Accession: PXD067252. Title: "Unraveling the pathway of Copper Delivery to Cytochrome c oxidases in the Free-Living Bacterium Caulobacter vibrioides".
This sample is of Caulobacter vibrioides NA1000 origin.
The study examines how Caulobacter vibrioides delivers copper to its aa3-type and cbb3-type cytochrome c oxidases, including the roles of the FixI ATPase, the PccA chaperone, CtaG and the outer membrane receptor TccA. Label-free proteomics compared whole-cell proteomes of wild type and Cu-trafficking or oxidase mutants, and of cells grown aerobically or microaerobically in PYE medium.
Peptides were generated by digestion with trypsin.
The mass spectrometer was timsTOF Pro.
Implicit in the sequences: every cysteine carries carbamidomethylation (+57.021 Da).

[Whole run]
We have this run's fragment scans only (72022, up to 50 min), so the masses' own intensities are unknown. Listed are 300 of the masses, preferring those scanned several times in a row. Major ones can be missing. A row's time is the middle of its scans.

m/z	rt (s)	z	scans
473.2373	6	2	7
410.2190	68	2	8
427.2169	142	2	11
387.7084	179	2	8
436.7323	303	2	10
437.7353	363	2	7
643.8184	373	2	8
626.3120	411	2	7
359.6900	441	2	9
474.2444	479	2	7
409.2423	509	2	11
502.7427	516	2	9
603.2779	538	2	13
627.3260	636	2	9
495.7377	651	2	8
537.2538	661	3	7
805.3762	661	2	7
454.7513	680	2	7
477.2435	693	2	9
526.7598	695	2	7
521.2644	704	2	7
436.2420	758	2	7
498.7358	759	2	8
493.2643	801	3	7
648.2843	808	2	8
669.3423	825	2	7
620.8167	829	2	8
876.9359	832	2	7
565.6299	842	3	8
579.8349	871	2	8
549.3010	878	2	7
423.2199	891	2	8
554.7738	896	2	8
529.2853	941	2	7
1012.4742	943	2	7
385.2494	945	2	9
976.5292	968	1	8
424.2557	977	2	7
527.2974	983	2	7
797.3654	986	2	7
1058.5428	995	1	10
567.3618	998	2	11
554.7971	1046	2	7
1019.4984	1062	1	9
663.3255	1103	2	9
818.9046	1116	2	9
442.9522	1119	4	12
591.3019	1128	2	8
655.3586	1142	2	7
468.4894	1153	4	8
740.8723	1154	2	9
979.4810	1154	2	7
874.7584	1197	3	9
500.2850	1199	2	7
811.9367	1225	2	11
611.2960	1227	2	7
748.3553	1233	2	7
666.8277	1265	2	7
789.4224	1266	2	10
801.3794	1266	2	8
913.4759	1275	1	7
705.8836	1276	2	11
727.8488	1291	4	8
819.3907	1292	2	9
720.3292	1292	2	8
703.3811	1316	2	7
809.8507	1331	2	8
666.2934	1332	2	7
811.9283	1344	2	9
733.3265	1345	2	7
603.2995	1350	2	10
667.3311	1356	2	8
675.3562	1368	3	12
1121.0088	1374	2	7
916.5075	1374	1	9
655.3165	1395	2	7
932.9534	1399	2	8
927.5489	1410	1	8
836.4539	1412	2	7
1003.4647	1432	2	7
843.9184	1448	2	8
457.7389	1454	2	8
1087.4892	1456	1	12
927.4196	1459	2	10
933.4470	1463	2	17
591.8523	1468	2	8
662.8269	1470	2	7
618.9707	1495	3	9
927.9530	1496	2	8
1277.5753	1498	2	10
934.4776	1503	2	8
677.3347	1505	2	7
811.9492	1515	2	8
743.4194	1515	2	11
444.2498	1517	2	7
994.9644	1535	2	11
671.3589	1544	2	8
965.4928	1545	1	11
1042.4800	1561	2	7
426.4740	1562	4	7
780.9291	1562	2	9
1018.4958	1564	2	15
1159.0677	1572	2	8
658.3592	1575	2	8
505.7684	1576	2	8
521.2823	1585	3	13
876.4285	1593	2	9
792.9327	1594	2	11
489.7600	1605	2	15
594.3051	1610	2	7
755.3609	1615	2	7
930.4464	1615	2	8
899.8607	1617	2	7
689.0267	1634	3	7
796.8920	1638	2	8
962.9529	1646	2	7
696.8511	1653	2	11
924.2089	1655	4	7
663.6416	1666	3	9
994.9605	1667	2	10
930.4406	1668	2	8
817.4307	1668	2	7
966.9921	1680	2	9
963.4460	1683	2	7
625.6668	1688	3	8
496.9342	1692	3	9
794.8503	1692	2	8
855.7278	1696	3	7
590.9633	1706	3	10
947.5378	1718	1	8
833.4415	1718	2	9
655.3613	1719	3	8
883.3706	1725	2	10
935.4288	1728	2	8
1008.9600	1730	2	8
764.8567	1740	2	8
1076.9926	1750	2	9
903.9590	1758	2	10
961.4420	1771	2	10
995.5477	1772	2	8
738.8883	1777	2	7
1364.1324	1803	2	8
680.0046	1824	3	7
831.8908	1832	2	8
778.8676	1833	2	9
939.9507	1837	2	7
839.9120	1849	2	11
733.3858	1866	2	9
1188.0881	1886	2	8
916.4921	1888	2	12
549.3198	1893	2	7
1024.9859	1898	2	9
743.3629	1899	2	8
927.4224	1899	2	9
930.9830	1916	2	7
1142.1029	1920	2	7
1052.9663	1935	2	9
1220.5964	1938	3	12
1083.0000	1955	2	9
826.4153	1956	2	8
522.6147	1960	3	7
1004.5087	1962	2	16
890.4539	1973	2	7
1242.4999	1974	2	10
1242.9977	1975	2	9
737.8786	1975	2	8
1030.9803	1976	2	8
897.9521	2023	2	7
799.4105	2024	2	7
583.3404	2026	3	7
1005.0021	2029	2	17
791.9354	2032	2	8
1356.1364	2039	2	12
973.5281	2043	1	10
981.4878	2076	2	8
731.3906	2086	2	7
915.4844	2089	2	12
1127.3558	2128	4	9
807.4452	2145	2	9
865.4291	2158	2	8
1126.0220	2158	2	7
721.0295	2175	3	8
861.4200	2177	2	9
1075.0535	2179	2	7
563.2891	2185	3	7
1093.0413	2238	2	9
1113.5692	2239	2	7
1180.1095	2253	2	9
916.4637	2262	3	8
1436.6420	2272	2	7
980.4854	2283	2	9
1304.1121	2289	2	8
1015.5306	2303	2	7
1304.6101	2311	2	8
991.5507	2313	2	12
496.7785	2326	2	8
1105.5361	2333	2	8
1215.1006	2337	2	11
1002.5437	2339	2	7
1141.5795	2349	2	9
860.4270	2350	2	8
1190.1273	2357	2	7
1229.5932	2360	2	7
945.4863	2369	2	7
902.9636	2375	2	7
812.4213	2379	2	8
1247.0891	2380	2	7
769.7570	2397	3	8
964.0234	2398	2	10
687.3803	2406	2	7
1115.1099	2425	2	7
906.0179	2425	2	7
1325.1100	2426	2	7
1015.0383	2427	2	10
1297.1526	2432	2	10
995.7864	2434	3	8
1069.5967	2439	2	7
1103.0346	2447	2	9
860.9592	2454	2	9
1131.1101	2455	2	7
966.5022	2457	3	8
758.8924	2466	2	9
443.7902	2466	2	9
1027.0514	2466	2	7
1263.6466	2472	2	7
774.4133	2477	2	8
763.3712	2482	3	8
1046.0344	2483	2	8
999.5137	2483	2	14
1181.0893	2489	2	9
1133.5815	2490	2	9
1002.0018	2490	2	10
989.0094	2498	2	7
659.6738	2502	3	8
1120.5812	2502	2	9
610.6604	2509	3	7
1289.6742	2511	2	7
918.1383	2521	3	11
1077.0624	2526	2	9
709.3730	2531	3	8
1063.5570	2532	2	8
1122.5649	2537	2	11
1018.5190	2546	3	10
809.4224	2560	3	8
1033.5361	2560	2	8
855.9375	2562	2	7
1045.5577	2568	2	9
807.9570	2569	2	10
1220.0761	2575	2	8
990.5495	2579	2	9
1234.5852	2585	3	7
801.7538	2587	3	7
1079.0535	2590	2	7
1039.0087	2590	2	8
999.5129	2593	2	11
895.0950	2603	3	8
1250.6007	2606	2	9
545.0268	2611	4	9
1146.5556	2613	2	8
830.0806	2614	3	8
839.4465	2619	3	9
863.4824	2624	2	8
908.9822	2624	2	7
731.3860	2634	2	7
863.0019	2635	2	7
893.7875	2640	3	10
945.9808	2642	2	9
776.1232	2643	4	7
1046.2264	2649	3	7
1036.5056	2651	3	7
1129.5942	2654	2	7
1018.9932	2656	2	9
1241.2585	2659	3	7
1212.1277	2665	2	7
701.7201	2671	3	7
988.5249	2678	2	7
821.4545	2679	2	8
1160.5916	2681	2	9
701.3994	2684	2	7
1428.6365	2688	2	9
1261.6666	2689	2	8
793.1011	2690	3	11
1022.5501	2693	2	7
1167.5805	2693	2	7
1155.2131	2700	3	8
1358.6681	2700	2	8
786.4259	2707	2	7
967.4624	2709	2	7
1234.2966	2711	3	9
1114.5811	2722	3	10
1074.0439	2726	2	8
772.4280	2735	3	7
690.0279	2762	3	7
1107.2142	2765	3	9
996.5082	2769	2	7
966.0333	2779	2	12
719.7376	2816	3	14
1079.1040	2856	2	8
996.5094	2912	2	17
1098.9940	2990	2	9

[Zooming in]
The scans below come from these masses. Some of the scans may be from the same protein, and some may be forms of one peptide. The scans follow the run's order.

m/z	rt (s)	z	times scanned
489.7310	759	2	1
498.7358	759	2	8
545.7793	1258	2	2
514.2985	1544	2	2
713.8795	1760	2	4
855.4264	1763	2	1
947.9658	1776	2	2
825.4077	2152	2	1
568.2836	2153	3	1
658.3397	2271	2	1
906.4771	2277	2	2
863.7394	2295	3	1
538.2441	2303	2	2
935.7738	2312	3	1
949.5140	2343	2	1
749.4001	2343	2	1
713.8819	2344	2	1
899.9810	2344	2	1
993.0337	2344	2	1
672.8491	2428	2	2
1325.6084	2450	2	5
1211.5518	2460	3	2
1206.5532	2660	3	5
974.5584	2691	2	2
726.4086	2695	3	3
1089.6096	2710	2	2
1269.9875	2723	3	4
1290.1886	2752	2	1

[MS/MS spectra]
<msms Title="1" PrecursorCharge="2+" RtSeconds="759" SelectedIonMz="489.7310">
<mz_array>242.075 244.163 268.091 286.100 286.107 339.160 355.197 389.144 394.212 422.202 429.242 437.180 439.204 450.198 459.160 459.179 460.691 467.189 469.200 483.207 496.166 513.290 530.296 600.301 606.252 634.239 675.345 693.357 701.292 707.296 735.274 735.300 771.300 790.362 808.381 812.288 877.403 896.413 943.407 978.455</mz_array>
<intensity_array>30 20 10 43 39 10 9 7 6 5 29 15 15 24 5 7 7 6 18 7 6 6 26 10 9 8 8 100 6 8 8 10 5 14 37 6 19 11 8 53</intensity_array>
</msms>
Proposed peptides: {"TS[-18.0106]DYTGQPK": "80%", "TSD[-18.0106]YTGQPK": "5%", "other": "15%"}
Localization is not certain.
Matched peaks (first sequence): 244.163 y2, 429.242 y4, 530.296 y5, 693.357 y6, 808.381 y7, 877.403 y8, 439.204 y8^2, 286.100 b3, 735.300 b7, 355.197 y3-NH3, 675.345 y6-H2O, 790.362 y7-H2O, 268.091 b3-H2O, 707.296 a7, 978.455 precursor, 450.198 internal YTGQ

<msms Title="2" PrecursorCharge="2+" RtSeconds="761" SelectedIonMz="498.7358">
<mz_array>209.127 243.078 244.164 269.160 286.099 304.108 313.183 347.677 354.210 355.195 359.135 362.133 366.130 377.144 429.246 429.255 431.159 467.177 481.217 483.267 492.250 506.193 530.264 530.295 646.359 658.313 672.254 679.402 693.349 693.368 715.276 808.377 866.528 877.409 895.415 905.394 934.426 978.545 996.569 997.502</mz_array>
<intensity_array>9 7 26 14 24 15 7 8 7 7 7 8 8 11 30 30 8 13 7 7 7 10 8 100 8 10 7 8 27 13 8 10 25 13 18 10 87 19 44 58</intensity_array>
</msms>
Proposed peptides: {"TSDYTGQPK": "99%"}
Matched peaks: 244.164 y2, 429.246 y4, 530.295 y5, 693.349 y6, 808.377 y7, 895.415 y8, 304.108 b3, 467.177 b4, 354.210 y3-H2O, 355.195 y3-NH3, 877.409 y8-H2O, 286.099 b3-H2O, 366.130 internal SDY

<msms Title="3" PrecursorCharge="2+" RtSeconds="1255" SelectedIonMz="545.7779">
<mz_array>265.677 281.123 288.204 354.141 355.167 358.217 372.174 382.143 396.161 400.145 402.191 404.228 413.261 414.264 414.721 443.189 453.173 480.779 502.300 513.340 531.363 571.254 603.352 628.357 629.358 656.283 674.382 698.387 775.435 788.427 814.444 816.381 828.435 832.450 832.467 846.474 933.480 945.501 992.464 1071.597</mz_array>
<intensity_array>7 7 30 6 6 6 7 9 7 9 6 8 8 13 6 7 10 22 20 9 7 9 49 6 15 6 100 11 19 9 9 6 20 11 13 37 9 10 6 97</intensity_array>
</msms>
Proposed peptides: {"GSNGTATVDLR": "99%"}
Matched peaks: 288.204 y2, 502.300 y4, 603.352 y5, 674.382 y6, 775.435 y7, 832.450 y8, 814.444 y8-H2O, 400.145 b5-NH3, 571.254 b7-H2O

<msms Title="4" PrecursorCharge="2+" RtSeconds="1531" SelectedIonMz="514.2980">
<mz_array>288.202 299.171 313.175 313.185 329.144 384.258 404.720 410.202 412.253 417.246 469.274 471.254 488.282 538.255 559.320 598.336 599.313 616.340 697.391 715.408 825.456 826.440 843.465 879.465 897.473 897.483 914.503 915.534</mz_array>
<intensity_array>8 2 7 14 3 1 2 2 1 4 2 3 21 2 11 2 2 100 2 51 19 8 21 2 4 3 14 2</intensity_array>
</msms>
Proposed peptides: {"IAQVGAAELR": "99%"}
Matched peaks: 288.202 y2, 417.246 y3, 488.282 y4, 559.320 y5, 616.340 y6, 715.408 y7, 843.465 y8, 914.503 y9, 313.185 b3, 412.253 b4, 469.274 b5, 471.254 y4-NH3, 599.313 y6-NH3, 697.391 y7-H2O, 825.456 y8-H2O, 826.440 y8-NH3, 897.483 y9-NH3, 384.258 a4, 299.171 internal AQV, 329.144 internal GAAE

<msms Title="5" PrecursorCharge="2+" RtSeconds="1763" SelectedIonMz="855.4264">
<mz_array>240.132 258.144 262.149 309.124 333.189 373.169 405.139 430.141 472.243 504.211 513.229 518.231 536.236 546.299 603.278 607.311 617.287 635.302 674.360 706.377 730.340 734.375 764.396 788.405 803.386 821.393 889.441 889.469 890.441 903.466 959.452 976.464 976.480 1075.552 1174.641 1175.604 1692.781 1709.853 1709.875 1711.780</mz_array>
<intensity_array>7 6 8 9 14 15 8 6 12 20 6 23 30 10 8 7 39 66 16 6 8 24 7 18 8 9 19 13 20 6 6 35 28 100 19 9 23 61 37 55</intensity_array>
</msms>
Proposed peptides: {"GSIDYVVSTNQNVASR": "99%"}
Matched peaks: 262.149 y2, 333.189 y3, 546.299 y5, 674.360 y6, 788.405 y7, 889.441 y8, 976.480 y9, 1075.552 y10, 258.144 b3, 373.169 b4, 536.236 b5, 635.302 b6, 734.375 b7, 821.393 b8, 959.452 y9-NH3, 240.132 b3-H2O, 518.231 b5-H2O, 617.287 b6-H2O, 803.386 b8-H2O, 607.311 a6, 706.377 a7, 1709.853 precursor, 890.441 y8+i

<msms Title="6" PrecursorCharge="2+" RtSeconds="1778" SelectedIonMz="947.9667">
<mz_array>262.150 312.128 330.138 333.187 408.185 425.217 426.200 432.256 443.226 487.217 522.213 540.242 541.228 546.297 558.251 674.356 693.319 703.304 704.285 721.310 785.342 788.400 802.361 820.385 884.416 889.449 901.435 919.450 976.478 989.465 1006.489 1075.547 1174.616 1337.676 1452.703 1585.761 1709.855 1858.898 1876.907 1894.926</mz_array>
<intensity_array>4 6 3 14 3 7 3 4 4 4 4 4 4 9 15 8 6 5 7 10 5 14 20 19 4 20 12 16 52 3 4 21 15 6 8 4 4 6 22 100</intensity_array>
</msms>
Compared with scan 5, this peptide measures about 185.08 Da heavier. Shared peaks include scan 5's y2, y3, y5, y6, y7, y8, y9 and y10. Moved by the same mass: scan 5's b3 to 443.226 (b5 here), b4 to 558.251 (b6 here), b5 to 721.310 (b7 here), b6 to 820.385 (b8 here), b7 to 919.450 (b9 here).
Proposed peptides: {"ANGSIDYVVSTNQNVASR": "99%"}
Matched peaks: 262.150 y2, 333.187 y3, 432.256 y4, 546.297 y5, 674.356 y6, 788.400 y7, 889.449 y8, 976.478 y9, 1075.547 y10, 1174.616 y11, 1337.676 y12, 1452.703 y13, 1709.855 y16, 330.138 b4, 443.226 b5, 558.251 b6, 721.310 b7, 820.385 b8, 919.450 b9, 1006.489 b10, 312.128 b4-H2O, 425.217 b5-H2O, 426.200 b5-NH3, 540.242 b6-H2O, 541.228 b6-NH3, 703.304 b7-H2O, 704.285 b7-NH3, 901.435 b9-H2O, 989.465 b10-NH3, 693.319 a7, 1894.926 precursor

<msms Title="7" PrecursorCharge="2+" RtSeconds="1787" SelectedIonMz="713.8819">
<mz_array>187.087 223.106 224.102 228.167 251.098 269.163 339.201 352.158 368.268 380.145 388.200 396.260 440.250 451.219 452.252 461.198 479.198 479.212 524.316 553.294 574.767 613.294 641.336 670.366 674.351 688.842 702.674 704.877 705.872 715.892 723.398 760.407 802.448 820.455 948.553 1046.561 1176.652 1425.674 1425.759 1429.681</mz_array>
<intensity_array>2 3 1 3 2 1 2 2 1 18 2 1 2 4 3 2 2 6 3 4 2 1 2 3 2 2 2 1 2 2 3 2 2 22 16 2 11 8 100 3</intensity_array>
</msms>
Proposed peptides: {"SYEVKPGLTAYAK": "99%"}
Matched peaks: 452.252 y4, 553.294 y5, 723.398 y7, 820.455 y8, 948.553 y9, 524.316 y10^2, 1176.652 y11, 670.366 y12^2, 251.098 b2, 380.145 b3, 479.212 b4, 1046.561 b10, 802.448 y8-H2O, 461.198 b4-H2O, 223.106 a2, 451.219 a4, 704.877 precursor-H2O^2, 396.260 internal KPGL, 440.250 internal PGLTA

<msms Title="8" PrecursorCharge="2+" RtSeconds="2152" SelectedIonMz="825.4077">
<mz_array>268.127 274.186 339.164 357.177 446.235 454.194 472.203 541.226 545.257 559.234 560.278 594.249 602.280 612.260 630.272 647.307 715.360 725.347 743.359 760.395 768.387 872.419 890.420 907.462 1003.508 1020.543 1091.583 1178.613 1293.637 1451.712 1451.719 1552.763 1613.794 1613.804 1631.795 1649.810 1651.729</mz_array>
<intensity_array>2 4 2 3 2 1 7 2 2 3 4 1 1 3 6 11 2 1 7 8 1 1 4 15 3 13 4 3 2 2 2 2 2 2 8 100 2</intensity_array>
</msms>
Proposed peptides: {"PTSADSALFLSNGDVR": "99%"}
Matched peaks: 274.186 y2, 446.235 y4, 560.278 y5, 647.307 y6, 760.395 y7, 907.462 y8, 1020.543 y9, 1091.583 y10, 1178.613 y11, 1293.637 y12, 1451.712 y14, 1552.763 y15, 357.177 b4, 472.203 b5, 559.234 b6, 630.272 b7, 743.359 b8, 890.420 b9, 1003.508 b10, 268.127 b3-H2O, 339.164 b4-H2O, 454.194 b5-H2O, 541.226 b6-H2O, 612.260 b7-H2O, 725.347 b8-H2O, 872.419 b9-H2O, 602.280 a7, 715.360 a8, 1649.810 precursor

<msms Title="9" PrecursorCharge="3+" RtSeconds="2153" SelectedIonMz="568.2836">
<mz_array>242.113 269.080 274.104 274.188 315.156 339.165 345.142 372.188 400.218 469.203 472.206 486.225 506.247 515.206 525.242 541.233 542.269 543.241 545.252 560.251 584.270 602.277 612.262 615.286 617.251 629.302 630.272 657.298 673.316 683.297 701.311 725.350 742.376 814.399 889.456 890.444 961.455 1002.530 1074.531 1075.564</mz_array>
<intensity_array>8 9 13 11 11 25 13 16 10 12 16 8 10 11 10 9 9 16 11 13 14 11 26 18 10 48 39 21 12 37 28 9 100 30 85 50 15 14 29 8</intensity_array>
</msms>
Proposed peptides: {"APTSADSALFLSNGD[-18.0106]VR": "35%", "other": "65%"}
Matched peaks: 274.188 y2, 542.269 y5, 629.302 y6, 315.156 y6^2, 742.376 y7, 889.456 y8, 1002.530 y9, 543.241 b6, 630.272 b7, 701.311 b8, 814.399 b9, 961.455 b10, 1074.531 b11, 525.242 y5-NH3, 725.350 y7-NH3, 339.165 b4-H2O, 612.262 b7-H2O, 683.297 b8-H2O, 602.277 a7, 673.316 a8, 274.104 internal SAD, 345.142 internal ADSA, 372.188 internal LSNG, 472.206 internal PTSAD

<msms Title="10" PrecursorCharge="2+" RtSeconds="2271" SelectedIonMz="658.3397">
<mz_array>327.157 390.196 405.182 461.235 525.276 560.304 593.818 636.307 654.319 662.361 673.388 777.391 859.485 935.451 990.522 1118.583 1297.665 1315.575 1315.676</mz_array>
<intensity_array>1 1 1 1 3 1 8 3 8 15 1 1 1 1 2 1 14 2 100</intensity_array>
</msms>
Proposed peptides: {"EPGRVDPFVSGR": "90%"}
Matched peaks: 662.361 y6, 777.391 y7, 593.818 y11^2, 654.319 b6, 636.307 b6-H2O, 1315.676 precursor, 525.276 internal PGRVD

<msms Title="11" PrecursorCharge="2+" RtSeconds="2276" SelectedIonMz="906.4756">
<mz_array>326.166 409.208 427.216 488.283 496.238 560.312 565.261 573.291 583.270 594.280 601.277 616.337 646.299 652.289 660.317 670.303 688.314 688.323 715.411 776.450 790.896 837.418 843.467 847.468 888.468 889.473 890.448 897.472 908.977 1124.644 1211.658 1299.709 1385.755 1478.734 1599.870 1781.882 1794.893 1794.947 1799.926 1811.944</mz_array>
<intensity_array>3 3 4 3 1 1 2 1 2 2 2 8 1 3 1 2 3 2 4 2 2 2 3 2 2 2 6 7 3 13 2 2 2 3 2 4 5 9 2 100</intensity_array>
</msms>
Relative to scan 4, the neutral mass is about 784.36 Da heavier. Shared peaks include scan 4's y4, y6, y7 and y8.
Proposed peptides: {"PDLTSSSPIAQVGAAELR": "99%"}
Matched peaks: 488.283 y4, 616.337 y6, 715.411 y7, 843.467 y8, 1124.644 y11, 1211.658 y12, 1385.755 y14, 1599.870 y16, 326.166 b3, 427.216 b4, 601.277 b6, 688.314 b7, 409.208 b4-H2O, 496.238 b5-H2O, 583.270 b6-H2O, 670.303 b7-H2O, 573.291 a6, 660.317 a7, 897.472 precursor-H2O^2, 1811.944 precursor

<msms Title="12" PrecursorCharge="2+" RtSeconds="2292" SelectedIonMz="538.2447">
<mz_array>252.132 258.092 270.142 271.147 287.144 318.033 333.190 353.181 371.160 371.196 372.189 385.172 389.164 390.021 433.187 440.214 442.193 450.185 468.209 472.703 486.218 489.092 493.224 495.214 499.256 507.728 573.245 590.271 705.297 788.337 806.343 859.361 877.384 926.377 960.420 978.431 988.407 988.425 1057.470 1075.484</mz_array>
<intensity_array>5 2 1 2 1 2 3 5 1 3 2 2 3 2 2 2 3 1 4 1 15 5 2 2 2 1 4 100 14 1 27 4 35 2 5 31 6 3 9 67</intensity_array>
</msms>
Proposed peptides: {"PTATDPCSAR": "99%"}
Matched peaks: 333.190 y3, 493.224 y4, 590.271 y5, 705.297 y6, 806.343 y7, 877.384 y8, 978.431 y9, 270.142 b3, 371.196 b4, 486.218 b5, 573.245 y5-NH3, 788.337 y7-H2O, 859.361 y8-H2O, 960.420 y9-H2O, 252.132 b3-H2O, 353.181 b4-H2O, 468.209 b5-H2O, 1075.484 precursor, 258.092 internal PC, 385.172 internal ATDP, 389.164 internal TATD

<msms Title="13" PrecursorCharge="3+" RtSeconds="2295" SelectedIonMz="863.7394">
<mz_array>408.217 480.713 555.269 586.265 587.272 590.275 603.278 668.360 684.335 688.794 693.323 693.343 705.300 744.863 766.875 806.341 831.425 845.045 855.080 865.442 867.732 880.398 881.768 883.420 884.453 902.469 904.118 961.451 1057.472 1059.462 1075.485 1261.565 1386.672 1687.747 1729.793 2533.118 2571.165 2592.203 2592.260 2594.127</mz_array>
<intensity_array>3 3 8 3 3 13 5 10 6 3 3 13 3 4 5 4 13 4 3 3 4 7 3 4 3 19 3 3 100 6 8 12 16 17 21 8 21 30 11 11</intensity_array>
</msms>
Proposed peptides: {"APSIGELYAPQSNGFPT[-18.0106]ATDPCSAR": "35%", "other": "65%"}
Matched peaks: 590.275 y5, 705.300 y6, 806.341 y7, 480.713 y9^2, 1057.472 y10, 1261.565 y12, 1687.747 y16, 555.269 b6, 668.360 b7, 831.425 b8, 902.469 b9, 408.217 b5-H2O, 884.453 b9-H2O

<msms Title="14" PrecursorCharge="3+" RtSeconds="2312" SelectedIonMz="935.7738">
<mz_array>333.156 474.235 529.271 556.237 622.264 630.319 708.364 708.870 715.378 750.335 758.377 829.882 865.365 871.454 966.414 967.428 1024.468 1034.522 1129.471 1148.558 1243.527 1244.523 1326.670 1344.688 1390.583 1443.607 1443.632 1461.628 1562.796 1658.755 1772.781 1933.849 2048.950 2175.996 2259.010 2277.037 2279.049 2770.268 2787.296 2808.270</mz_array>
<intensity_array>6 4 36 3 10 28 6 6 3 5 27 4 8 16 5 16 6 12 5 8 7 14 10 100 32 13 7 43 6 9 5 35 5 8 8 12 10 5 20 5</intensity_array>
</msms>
Proposed peptides: {"RYDDTVDTYNFAPVNYIQTPQER": "99%"}
Matched peaks: 529.271 y4, 630.319 y5, 758.377 y6, 871.454 y7, 1034.522 y8, 1148.558 y9, 1344.688 y11, 708.364 y12^2, 1562.796 y13, 750.335 b6, 865.365 b7, 966.414 b8, 1129.471 b9, 1243.527 b10, 622.264 b10^2, 1390.583 b11, 1461.628 b12, 1024.468 b17^2, 2175.996 b18, 2277.037 b19, 1326.670 y11-H2O, 556.237 b9-H2O^2, 1443.607 b12-H2O, 2259.010 b19-H2O, 333.156 internal NFA, 474.235 internal PVNY, 715.378 internal PVNYIQ, 708.870 y12^2+i

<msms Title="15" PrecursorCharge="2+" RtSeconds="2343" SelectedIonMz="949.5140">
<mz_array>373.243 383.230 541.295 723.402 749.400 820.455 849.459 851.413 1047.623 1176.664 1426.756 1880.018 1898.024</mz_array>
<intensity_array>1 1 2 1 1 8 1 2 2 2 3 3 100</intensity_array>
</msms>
Compared with scan 7, this peptide measures about 471.26 Da heavier. The peaks in common include scan 7's y7, y8 and y11. Shifted by that mass: that scan's b3 to 851.413 (b8 here).
Proposed peptides: {"VTSLASYEVKPGLTAYAK": "90%"}
Matched peaks: 723.402 y7, 820.455 y8, 1047.623 y10, 1176.664 y11, 1426.756 y13, 749.400 y14^2, 849.459 y16^2, 851.413 b8, 383.230 b4-H2O, 541.295 b6-H2O, 1898.024 precursor

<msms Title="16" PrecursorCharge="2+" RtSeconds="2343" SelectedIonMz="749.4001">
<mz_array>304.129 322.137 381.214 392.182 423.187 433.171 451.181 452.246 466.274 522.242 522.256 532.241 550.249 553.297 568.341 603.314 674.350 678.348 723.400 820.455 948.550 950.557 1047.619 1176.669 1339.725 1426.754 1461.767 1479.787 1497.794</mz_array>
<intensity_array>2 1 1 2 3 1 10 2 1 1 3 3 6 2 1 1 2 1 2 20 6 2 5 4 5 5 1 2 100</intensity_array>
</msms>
Relative to scan 7, this peptide measures about 71.04 Da heavier. The peaks in common include that scan's y4, y5, y7, y8, y9 and y11. Shifted by that mass: scan 7's b2 to 322.137 (b3 here), b3 to 451.181 (b4 here), b4 to 550.249 (b5 here).
Proposed peptides: {"ASYEVKPGLTAYAK": "99%"}
Matched peaks: 381.214 y3, 452.246 y4, 553.297 y5, 723.400 y7, 820.455 y8, 948.550 y9, 1047.619 y10, 1176.669 y11, 1339.725 y12, 1426.754 y13, 322.137 b3, 451.181 b4, 550.249 b5, 678.348 b6, 304.129 b3-H2O, 433.171 b4-H2O, 532.241 b5-H2O, 423.187 a4, 522.256 a5, 1497.794 precursor, 392.182 internal YEV, 603.314 internal PGLTAY

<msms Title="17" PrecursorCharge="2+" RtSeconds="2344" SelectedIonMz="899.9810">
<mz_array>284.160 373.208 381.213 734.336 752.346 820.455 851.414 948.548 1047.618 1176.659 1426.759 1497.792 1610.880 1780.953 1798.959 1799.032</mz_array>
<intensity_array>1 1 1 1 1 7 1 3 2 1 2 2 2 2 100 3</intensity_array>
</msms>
Against scan 15, the neutral mass is about 99.07 Da lighter. Shared peaks include that scan's y8, y10, y11 and y13. Shifted by that mass: scan 15's b8 to 752.346 (b7 here).
Proposed peptides: {"TSLASYEVKPGLTAYAK": "99%"}
Matched peaks: 381.213 y3, 820.455 y8, 948.548 y9, 1047.618 y10, 1176.659 y11, 1426.759 y13, 1497.792 y14, 1610.880 y15, 373.208 b4, 752.346 b7, 851.414 b8, 284.160 b3-H2O, 734.336 b7-H2O, 1798.959 precursor

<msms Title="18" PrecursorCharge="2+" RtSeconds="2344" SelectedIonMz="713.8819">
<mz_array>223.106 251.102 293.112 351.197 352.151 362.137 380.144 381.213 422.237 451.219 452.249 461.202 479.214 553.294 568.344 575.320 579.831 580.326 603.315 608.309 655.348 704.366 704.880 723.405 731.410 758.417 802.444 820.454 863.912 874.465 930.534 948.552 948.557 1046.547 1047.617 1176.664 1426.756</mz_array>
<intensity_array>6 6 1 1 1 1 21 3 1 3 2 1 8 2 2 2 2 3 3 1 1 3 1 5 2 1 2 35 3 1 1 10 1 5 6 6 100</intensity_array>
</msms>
The same precursor as scan 7, but 9 min later. Recurring here: that scan's b4, b10, y4, y5, y7, y8, y9 and y11.
Proposed peptides: {"SYEVKPGLTAYAK": "99%"}
Matched peaks: 381.213 y3, 452.249 y4, 553.294 y5, 723.405 y7, 820.454 y8, 948.552 y9, 1047.617 y10, 1176.664 y11, 251.102 b2, 380.144 b3, 479.214 b4, 704.366 b6, 874.465 b8, 1046.547 b10, 802.444 y8-H2O, 930.534 y9-H2O, 579.831 y11-H2O^2, 580.326 y11-NH3^2, 362.137 b3-H2O, 461.202 b4-H2O, 223.106 a2, 352.151 a3, 451.219 a4, 704.880 precursor-H2O^2, 1426.756 precursor, 293.112 internal YE, 603.315 internal PGLTAY

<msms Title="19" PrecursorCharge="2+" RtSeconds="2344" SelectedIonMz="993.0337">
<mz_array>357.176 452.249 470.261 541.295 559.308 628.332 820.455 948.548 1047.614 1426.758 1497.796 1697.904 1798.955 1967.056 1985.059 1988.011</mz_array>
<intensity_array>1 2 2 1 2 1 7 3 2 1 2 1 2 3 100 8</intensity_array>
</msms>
Against scan 15, the neutral mass is about 87.04 Da heavier. Recurring here: that scan's y8, y10 and y13.
Proposed peptides: {"SVTSLASYEVKPGLTAYAK": "90%"}
Matched peaks: 452.249 y4, 820.455 y8, 948.548 y9, 1047.614 y10, 1426.758 y13, 1497.796 y14, 1697.904 y16, 1798.955 y17, 559.308 b6, 357.176 b4-H2O, 470.261 b5-H2O, 541.295 b6-H2O, 628.332 b7-H2O, 1985.059 precursor

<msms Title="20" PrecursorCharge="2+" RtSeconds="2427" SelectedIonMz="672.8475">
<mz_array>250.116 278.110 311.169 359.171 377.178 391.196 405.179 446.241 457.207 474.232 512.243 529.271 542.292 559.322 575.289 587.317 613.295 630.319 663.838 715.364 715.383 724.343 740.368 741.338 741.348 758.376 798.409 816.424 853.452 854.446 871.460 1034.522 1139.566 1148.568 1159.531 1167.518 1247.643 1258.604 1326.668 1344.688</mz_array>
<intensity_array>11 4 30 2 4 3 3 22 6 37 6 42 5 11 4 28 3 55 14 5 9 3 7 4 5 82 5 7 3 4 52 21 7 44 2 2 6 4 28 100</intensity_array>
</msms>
Compared with scan 14, the neutral mass is about 1460.62 Da lighter. Shared peaks include scan 14's y4, y5, y6, y7, y8 and y9. Shifted by that mass: scan 14's b19 to 816.424 (b7 here).
Proposed peptides: {"PVNYIQTPQER": "99%"}
Matched peaks: 529.271 y4, 630.319 y5, 758.376 y6, 871.460 y7, 1034.522 y8, 1148.568 y9, 1247.643 y10, 311.169 b3, 474.232 b4, 587.317 b5, 816.424 b7, 512.243 y4-NH3, 613.295 y5-NH3, 740.368 y6-H2O, 741.348 y6-NH3, 853.452 y7-H2O, 457.207 b4-NH3, 798.409 b7-H2O, 446.241 a4, 559.322 a5, 663.838 precursor-H2O^2, 1344.688 precursor, 250.116 internal NY-CO, 278.110 internal NY, 377.178 internal VNY, 391.196 internal NYI

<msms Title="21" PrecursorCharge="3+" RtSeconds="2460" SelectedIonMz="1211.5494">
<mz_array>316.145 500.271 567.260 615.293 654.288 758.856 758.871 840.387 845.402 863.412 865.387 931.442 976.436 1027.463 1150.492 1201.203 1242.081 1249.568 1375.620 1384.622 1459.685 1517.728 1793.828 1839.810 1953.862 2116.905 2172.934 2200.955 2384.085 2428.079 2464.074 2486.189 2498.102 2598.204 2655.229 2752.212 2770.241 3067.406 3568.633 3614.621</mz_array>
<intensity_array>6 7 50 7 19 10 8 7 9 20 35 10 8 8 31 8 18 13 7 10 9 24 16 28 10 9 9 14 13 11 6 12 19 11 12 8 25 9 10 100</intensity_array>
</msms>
Proposed peptides: {"VTDAIDTFGGGTANLM[+15.9949]NVCYGPLVNGNPNSPYCK": "90%"}
Matched peaks: 567.260 y4, 654.288 y5, 865.387 y7, 1150.492 y10, 1249.568 y11, 1459.685 y13, 758.871 y14^2, 840.387 y15^2, 1839.810 y16, 2498.102 y22, 2770.241 y26, 316.145 b3, 500.271 b5, 615.293 b6, 863.412 b8, 1793.828 b18, 1953.862 b19, 2116.905 b20, 2384.085 b23, 2752.212 y26-H2O, 845.402 b8-H2O

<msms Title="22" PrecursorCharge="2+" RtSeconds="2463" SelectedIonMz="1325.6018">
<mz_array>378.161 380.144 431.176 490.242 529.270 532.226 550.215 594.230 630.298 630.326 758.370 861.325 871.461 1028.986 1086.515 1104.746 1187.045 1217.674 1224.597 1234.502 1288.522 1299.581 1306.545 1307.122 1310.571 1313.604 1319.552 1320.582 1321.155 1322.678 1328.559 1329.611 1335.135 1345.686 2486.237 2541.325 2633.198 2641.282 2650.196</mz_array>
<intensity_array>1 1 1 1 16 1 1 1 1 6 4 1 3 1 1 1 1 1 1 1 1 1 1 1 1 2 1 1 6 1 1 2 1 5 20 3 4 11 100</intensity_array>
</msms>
Compared with scan 14, this peptide measures about 155.11 Da lighter. Shared peaks include scan 14's y4, y5, y6 and y7.
Proposed peptides: {"YDDTVDTYNFAPVN[+0.9840]YIQTPQER": "80%", "other": "20%"}
Matched peaks: 529.270 y4, 630.326 y5, 758.370 y6, 871.461 y7, 1345.686 y11, 1028.986 y17^2, 594.230 b5, 1234.502 b10, 1288.522 b11-NH3, 2650.196 precursor

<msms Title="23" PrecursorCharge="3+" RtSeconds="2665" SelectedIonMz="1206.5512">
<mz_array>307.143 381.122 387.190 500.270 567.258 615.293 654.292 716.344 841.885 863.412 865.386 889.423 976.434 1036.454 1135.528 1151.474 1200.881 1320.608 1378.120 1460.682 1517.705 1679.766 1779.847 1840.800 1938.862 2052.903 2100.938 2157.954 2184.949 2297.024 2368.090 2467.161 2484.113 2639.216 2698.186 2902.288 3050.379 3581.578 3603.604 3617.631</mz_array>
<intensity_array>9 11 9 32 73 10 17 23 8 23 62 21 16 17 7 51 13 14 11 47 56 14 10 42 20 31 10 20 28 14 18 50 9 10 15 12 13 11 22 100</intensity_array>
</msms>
Against scan 21, the neutral mass is about 14.99 Da lighter. Recurring here: scan 21's b5, b6, b8, y4, y5 and y7.
Proposed peptides: {"VTDAIDTFGGGTANLMNVCYGPLVN[+0.9840]GNPNSPYCK": "99%"}
Matched peaks: 307.143 y2, 567.258 y4, 654.292 y5, 865.386 y7, 1036.454 y9, 1151.474 y10, 1460.682 y13, 1517.705 y14, 1840.800 y16, 2184.949 y19, 2698.186 y25, 1378.120 y26^2, 2902.288 y27, 387.190 b4, 500.270 b5, 615.293 b6, 716.344 b7, 863.412 b8, 1135.528 b12, 1320.608 b14, 2100.938 b20, 2157.954 b21, 2368.090 b23, 2467.161 b24, 2639.216 b26, 1200.881 precursor-NH3^3, 3617.631 precursor, 381.122 internal CYG

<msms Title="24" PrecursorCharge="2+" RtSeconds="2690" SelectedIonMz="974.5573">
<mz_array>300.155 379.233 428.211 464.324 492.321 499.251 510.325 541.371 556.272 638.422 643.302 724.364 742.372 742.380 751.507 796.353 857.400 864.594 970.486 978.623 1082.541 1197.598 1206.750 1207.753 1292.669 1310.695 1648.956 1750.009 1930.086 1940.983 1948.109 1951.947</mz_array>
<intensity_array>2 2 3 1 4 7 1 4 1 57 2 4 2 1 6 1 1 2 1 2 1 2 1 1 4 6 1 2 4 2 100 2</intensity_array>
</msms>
Proposed peptides: {"PTTQAGSVDLNLIPPALIK": "99%"}
Matched peaks: 541.371 y5, 638.422 y6, 751.507 y7, 864.594 y8, 1206.750 y11, 1648.956 y16, 1750.009 y17, 300.155 b3, 428.211 b4, 499.251 b5, 556.272 b6, 643.302 b7, 742.372 b8, 857.400 b9, 970.486 b10, 1197.598 b12, 1310.695 b13, 724.364 b8-H2O, 1948.109 precursor, 379.233 internal IPPA, 492.321 internal PPALI, 1207.753 y11+i

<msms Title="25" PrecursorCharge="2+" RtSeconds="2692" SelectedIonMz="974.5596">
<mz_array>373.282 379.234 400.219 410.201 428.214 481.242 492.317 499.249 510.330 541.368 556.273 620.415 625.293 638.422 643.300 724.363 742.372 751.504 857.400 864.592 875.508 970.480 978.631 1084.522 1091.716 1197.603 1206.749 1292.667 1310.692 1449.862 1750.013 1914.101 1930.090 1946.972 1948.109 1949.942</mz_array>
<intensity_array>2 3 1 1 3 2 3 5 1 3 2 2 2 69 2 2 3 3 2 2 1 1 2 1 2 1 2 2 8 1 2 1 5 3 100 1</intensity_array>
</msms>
Same precursor as scan 24 and at about the same time. Recurring here: scan 24's b12, b13, y5, y6, y7, y8, y11 and y17.
Proposed peptides: {"PTTQAGSVDLNLIPPALIK": "99%"}
Matched peaks: 373.282 y3, 541.368 y5, 638.422 y6, 751.504 y7, 864.592 y8, 978.631 y9, 1091.716 y10, 1206.749 y11, 1449.862 y14, 1750.013 y17, 875.508 y17^2, 428.214 b4, 499.249 b5, 556.273 b6, 643.300 b7, 742.372 b8, 857.400 b9, 970.480 b10, 1084.522 b11, 1197.603 b12, 1310.692 b13, 410.201 b4-H2O, 481.242 b5-H2O, 625.293 b7-H2O, 724.363 b8-H2O, 1292.667 b13-H2O, 400.219 a4, 1948.109 precursor, 379.234 internal IPPA, 492.317 internal PPALI

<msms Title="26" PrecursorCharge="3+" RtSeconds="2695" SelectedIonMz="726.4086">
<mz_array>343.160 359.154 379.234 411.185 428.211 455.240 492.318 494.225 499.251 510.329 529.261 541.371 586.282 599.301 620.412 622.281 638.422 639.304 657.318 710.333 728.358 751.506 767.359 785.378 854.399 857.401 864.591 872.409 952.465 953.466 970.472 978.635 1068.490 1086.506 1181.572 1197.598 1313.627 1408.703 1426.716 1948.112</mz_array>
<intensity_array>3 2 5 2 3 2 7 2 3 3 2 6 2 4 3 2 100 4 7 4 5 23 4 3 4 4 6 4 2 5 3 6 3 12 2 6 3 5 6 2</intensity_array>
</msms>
Compared with scan 25, the neutral mass is about 229.10 Da heavier. Shared peaks include that scan's y5, y6, y7, y8 and y9. Moved by the same mass: scan 25's b4 to 657.318 (b6 here), b5 to 728.358 (b7 here), b6 to 785.378 (b8 here), b7 to 872.409 (b9 here), b9 to 1086.506 (b11 here).
Proposed peptides: {"QTPTTQAGSVDLNLIPPALIK": "99%"}
Matched peaks: 541.371 y5, 638.422 y6, 751.506 y7, 864.591 y8, 978.635 y9, 1948.112 y19, 428.211 b4, 529.261 b5, 657.318 b6, 728.358 b7, 785.378 b8, 872.409 b9, 1086.506 b11, 1313.627 b13, 1426.716 b14, 411.185 b4-NH3, 639.304 b6-H2O, 854.399 b9-H2O, 953.466 b10-H2O, 1068.490 b11-H2O, 1181.572 b12-H2O, 1408.703 b14-H2O, 343.160 internal DLN, 359.154 internal GSVD, 379.234 internal IPPA, 492.318 internal PPALI, 499.251 internal PTTQA

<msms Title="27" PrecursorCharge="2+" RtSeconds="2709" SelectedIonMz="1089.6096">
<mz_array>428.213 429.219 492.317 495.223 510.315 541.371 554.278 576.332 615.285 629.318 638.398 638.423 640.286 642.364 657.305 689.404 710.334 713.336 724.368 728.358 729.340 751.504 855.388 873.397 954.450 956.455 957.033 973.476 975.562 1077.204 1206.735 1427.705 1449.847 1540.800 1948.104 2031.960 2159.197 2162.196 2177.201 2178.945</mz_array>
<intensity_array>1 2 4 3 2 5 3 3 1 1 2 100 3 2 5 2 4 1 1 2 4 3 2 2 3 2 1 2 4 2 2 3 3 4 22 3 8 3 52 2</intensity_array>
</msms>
Proposed peptides: {"QTPTTQAGSVDLNLIPPALIK picked at isotope +1": "55%", "Q[+0.9840]TPTTQAGSVDLNLIPPALIK": "20%", "QTPTTQ[+0.9840]AGSVDLNLIPPALIK": "10%"}
Matched peaks (first sequence): 541.371 y5, 638.423 y6, 751.504 y7, 1206.735 y11, 1449.847 y14, 1948.104 y19, 428.213 b4, 728.358 b7, 640.286 b6-NH3, 710.334 b7-H2O, 855.388 b9-NH3, 954.450 b10-NH3, 2177.201 precursor, 492.317 internal PPALI

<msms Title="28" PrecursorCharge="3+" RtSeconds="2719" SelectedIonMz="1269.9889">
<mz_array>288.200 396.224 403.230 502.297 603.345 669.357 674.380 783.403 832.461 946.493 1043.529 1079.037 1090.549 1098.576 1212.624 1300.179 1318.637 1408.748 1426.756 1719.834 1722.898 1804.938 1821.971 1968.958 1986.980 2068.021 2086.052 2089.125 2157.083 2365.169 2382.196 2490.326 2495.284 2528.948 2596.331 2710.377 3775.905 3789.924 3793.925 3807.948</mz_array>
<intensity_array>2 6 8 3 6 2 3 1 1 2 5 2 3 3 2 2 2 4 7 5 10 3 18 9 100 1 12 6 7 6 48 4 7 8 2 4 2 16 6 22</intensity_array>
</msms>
Against scan 3, this peptide measures about 2717.40 Da heavier. The peaks in common include scan 3's y2, y4, y5, y6 and y8.
Proposed peptides: {"ASGVVNTENLLNTLPQAVPGITSNVNNGSNGTATVDLR": "90%"}
Matched peaks: 288.200 y2, 403.230 y3, 502.297 y4, 603.345 y5, 674.380 y6, 832.461 y8, 946.493 y9, 1090.549 y11, 1318.637 y13, 1719.834 y17, 1986.980 y20, 2086.052 y21, 1043.529 y21^2, 2157.083 y22, 1079.037 y22^2, 2382.196 y24, 2495.284 y25, 2596.331 y26, 2710.377 y27, 1098.576 b11, 1212.624 b12, 1426.756 b14, 1722.898 b17, 1821.971 b18, 2089.125 b21, 2490.326 b25, 1968.958 y20-H2O, 2068.021 y21-H2O, 2365.169 y24-NH3, 396.224 b5-H2O, 1408.748 b14-H2O, 1804.938 b18-NH3, 3807.948 precursor

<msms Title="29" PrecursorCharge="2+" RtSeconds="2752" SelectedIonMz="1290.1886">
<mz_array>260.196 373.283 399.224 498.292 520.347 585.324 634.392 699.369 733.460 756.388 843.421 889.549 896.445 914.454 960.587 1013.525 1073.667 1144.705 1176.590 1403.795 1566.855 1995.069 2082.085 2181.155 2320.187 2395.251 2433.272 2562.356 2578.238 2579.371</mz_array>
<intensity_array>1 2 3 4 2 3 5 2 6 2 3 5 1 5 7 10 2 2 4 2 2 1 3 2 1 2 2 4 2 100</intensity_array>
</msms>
Proposed peptides: {"AIDVVSGGGSAVYGSDAIAGVVNFILK": "99%"}
Matched peaks: 260.196 y2, 373.283 y3, 520.347 y4, 634.392 y5, 733.460 y6, 889.549 y8, 960.587 y9, 1073.667 y10, 1144.705 y11, 1403.795 y14, 1566.855 y15, 1995.069 y21, 2082.085 y22, 2181.155 y23, 2395.251 y25, 399.224 b4, 498.292 b5, 585.324 b6, 699.369 b8, 756.388 b9, 843.421 b10, 914.454 b11, 1013.525 b12, 1176.590 b13, 2320.187 b25, 2433.272 b26, 896.445 b11-H2O, 2579.371 precursor

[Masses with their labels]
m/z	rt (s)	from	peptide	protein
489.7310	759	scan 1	TS[-18.0106]DYTGQPK (site uncertain)	TonB-dependent receptor (A0A0H3CBS1)
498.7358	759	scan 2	TSDYTGQPK	TonB-dependent receptor (A0A0H3CBS1)
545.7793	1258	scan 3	GSNGTATVDLR	TonB-dependent receptor (A0A0H3CBS1)
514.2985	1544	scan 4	IAQVGAAELR	TonB-dependent receptor (A0A0H3CBS1)
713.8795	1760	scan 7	SYEVKPGLTAYAK	TonB-dependent receptor (A0A0H3CBS1)
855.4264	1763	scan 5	GSIDYVVSTNQNVASR	TonB-dependent receptor (A0A0H3CBS1)
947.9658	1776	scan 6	ANGSIDYVVSTNQNVASR	TonB-dependent receptor (A0A0H3CBS1)
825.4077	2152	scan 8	PTSADSALFLSNGDVR	TonB-dependent receptor (A0A0H3CBS1)
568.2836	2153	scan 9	APTSADSALFLSNGD[-18.0106]VR (only a guess)	TonB-dependent receptor (A0A0H3CBS1), if the peptide is right
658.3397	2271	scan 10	EPGRVDPFVSGR	TonB-dependent receptor (A0A0H3CBS1)
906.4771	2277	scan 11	PDLTSSSPIAQVGAAELR	TonB-dependent receptor (A0A0H3CBS1)
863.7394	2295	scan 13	APSIGELYAPQSNGFPT[-18.0106]ATDPCSAR (only a guess)	TonB-dependent receptor (A0A0H3CBS1), if the peptide is right
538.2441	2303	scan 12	PTATDPCSAR	TonB-dependent receptor (A0A0H3CBS1)
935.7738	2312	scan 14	RYDDTVDTYNFAPVNYIQTPQER	TonB-dependent receptor (A0A0H3CBS1)
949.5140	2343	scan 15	VTSLASYEVKPGLTAYAK	TonB-dependent receptor (A0A0H3CBS1)
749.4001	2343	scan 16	ASYEVKPGLTAYAK	TonB-dependent receptor (A0A0H3CBS1)
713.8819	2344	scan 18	SYEVKPGLTAYAK	TonB-dependent receptor (A0A0H3CBS1)
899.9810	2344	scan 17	TSLASYEVKPGLTAYAK	TonB-dependent receptor (A0A0H3CBS1)
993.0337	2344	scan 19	SVTSLASYEVKPGLTAYAK	TonB-dependent receptor (A0A0H3CBS1)
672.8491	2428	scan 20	PVNYIQTPQER	TonB-dependent receptor (A0A0H3CBS1)
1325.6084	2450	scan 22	YDDTVDTYNFAPVN[+0.9840]YIQTPQER (uncertain)	TonB-dependent receptor (A0A0H3CBS1), if the peptide is right
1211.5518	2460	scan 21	VTDAIDTFGGGTANLM[+15.9949]NVCYGPLVNGNPNSPYCK	TonB-dependent receptor (A0A0H3CBS1)
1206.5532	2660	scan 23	VTDAIDTFGGGTANLMNVCYGPLVN[+0.9840]GNPNSPYCK	TonB-dependent receptor (A0A0H3CBS1)
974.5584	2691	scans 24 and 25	PTTQAGSVDLNLIPPALIK	TonB-dependent receptor (A0A0H3CBS1)
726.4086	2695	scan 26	QTPTTQAGSVDLNLIPPALIK	TonB-dependent receptor (A0A0H3CBS1)
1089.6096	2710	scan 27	QTPTTQAGSVDLNLIPPALIK picked at isotope +1 (modification uncertain)	TonB-dependent receptor (A0A0H3CBS1)
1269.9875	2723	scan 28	ASGVVNTENLLNTLPQAVPGITSNVNNGSNGTATVDLR	TonB-dependent receptor (A0A0H3CBS1)
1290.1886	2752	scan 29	AIDVVSGGGSAVYGSDAIAGVVNFILK	TonB-dependent receptor (A0A0H3CBS1)

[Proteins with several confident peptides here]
- Scans 1, 2, 3, 4, 5, 6, 7, 8, 10, 11, 12, 14, 15, 16, 17, 18, 19, 20, 21, 23, 24, 25, 26, 27, 28 and 29: 21 peptides of TonB-dependent receptor (CCNA_02910, A0A0H3CBS1). These scans cover residues 51-106, 122-169, 252-263, 274-312, 314-332, 615-623, 667-676, 749-782 and 788-805 of its 979 residues. Scans 9, 13 and 22 may belong here too.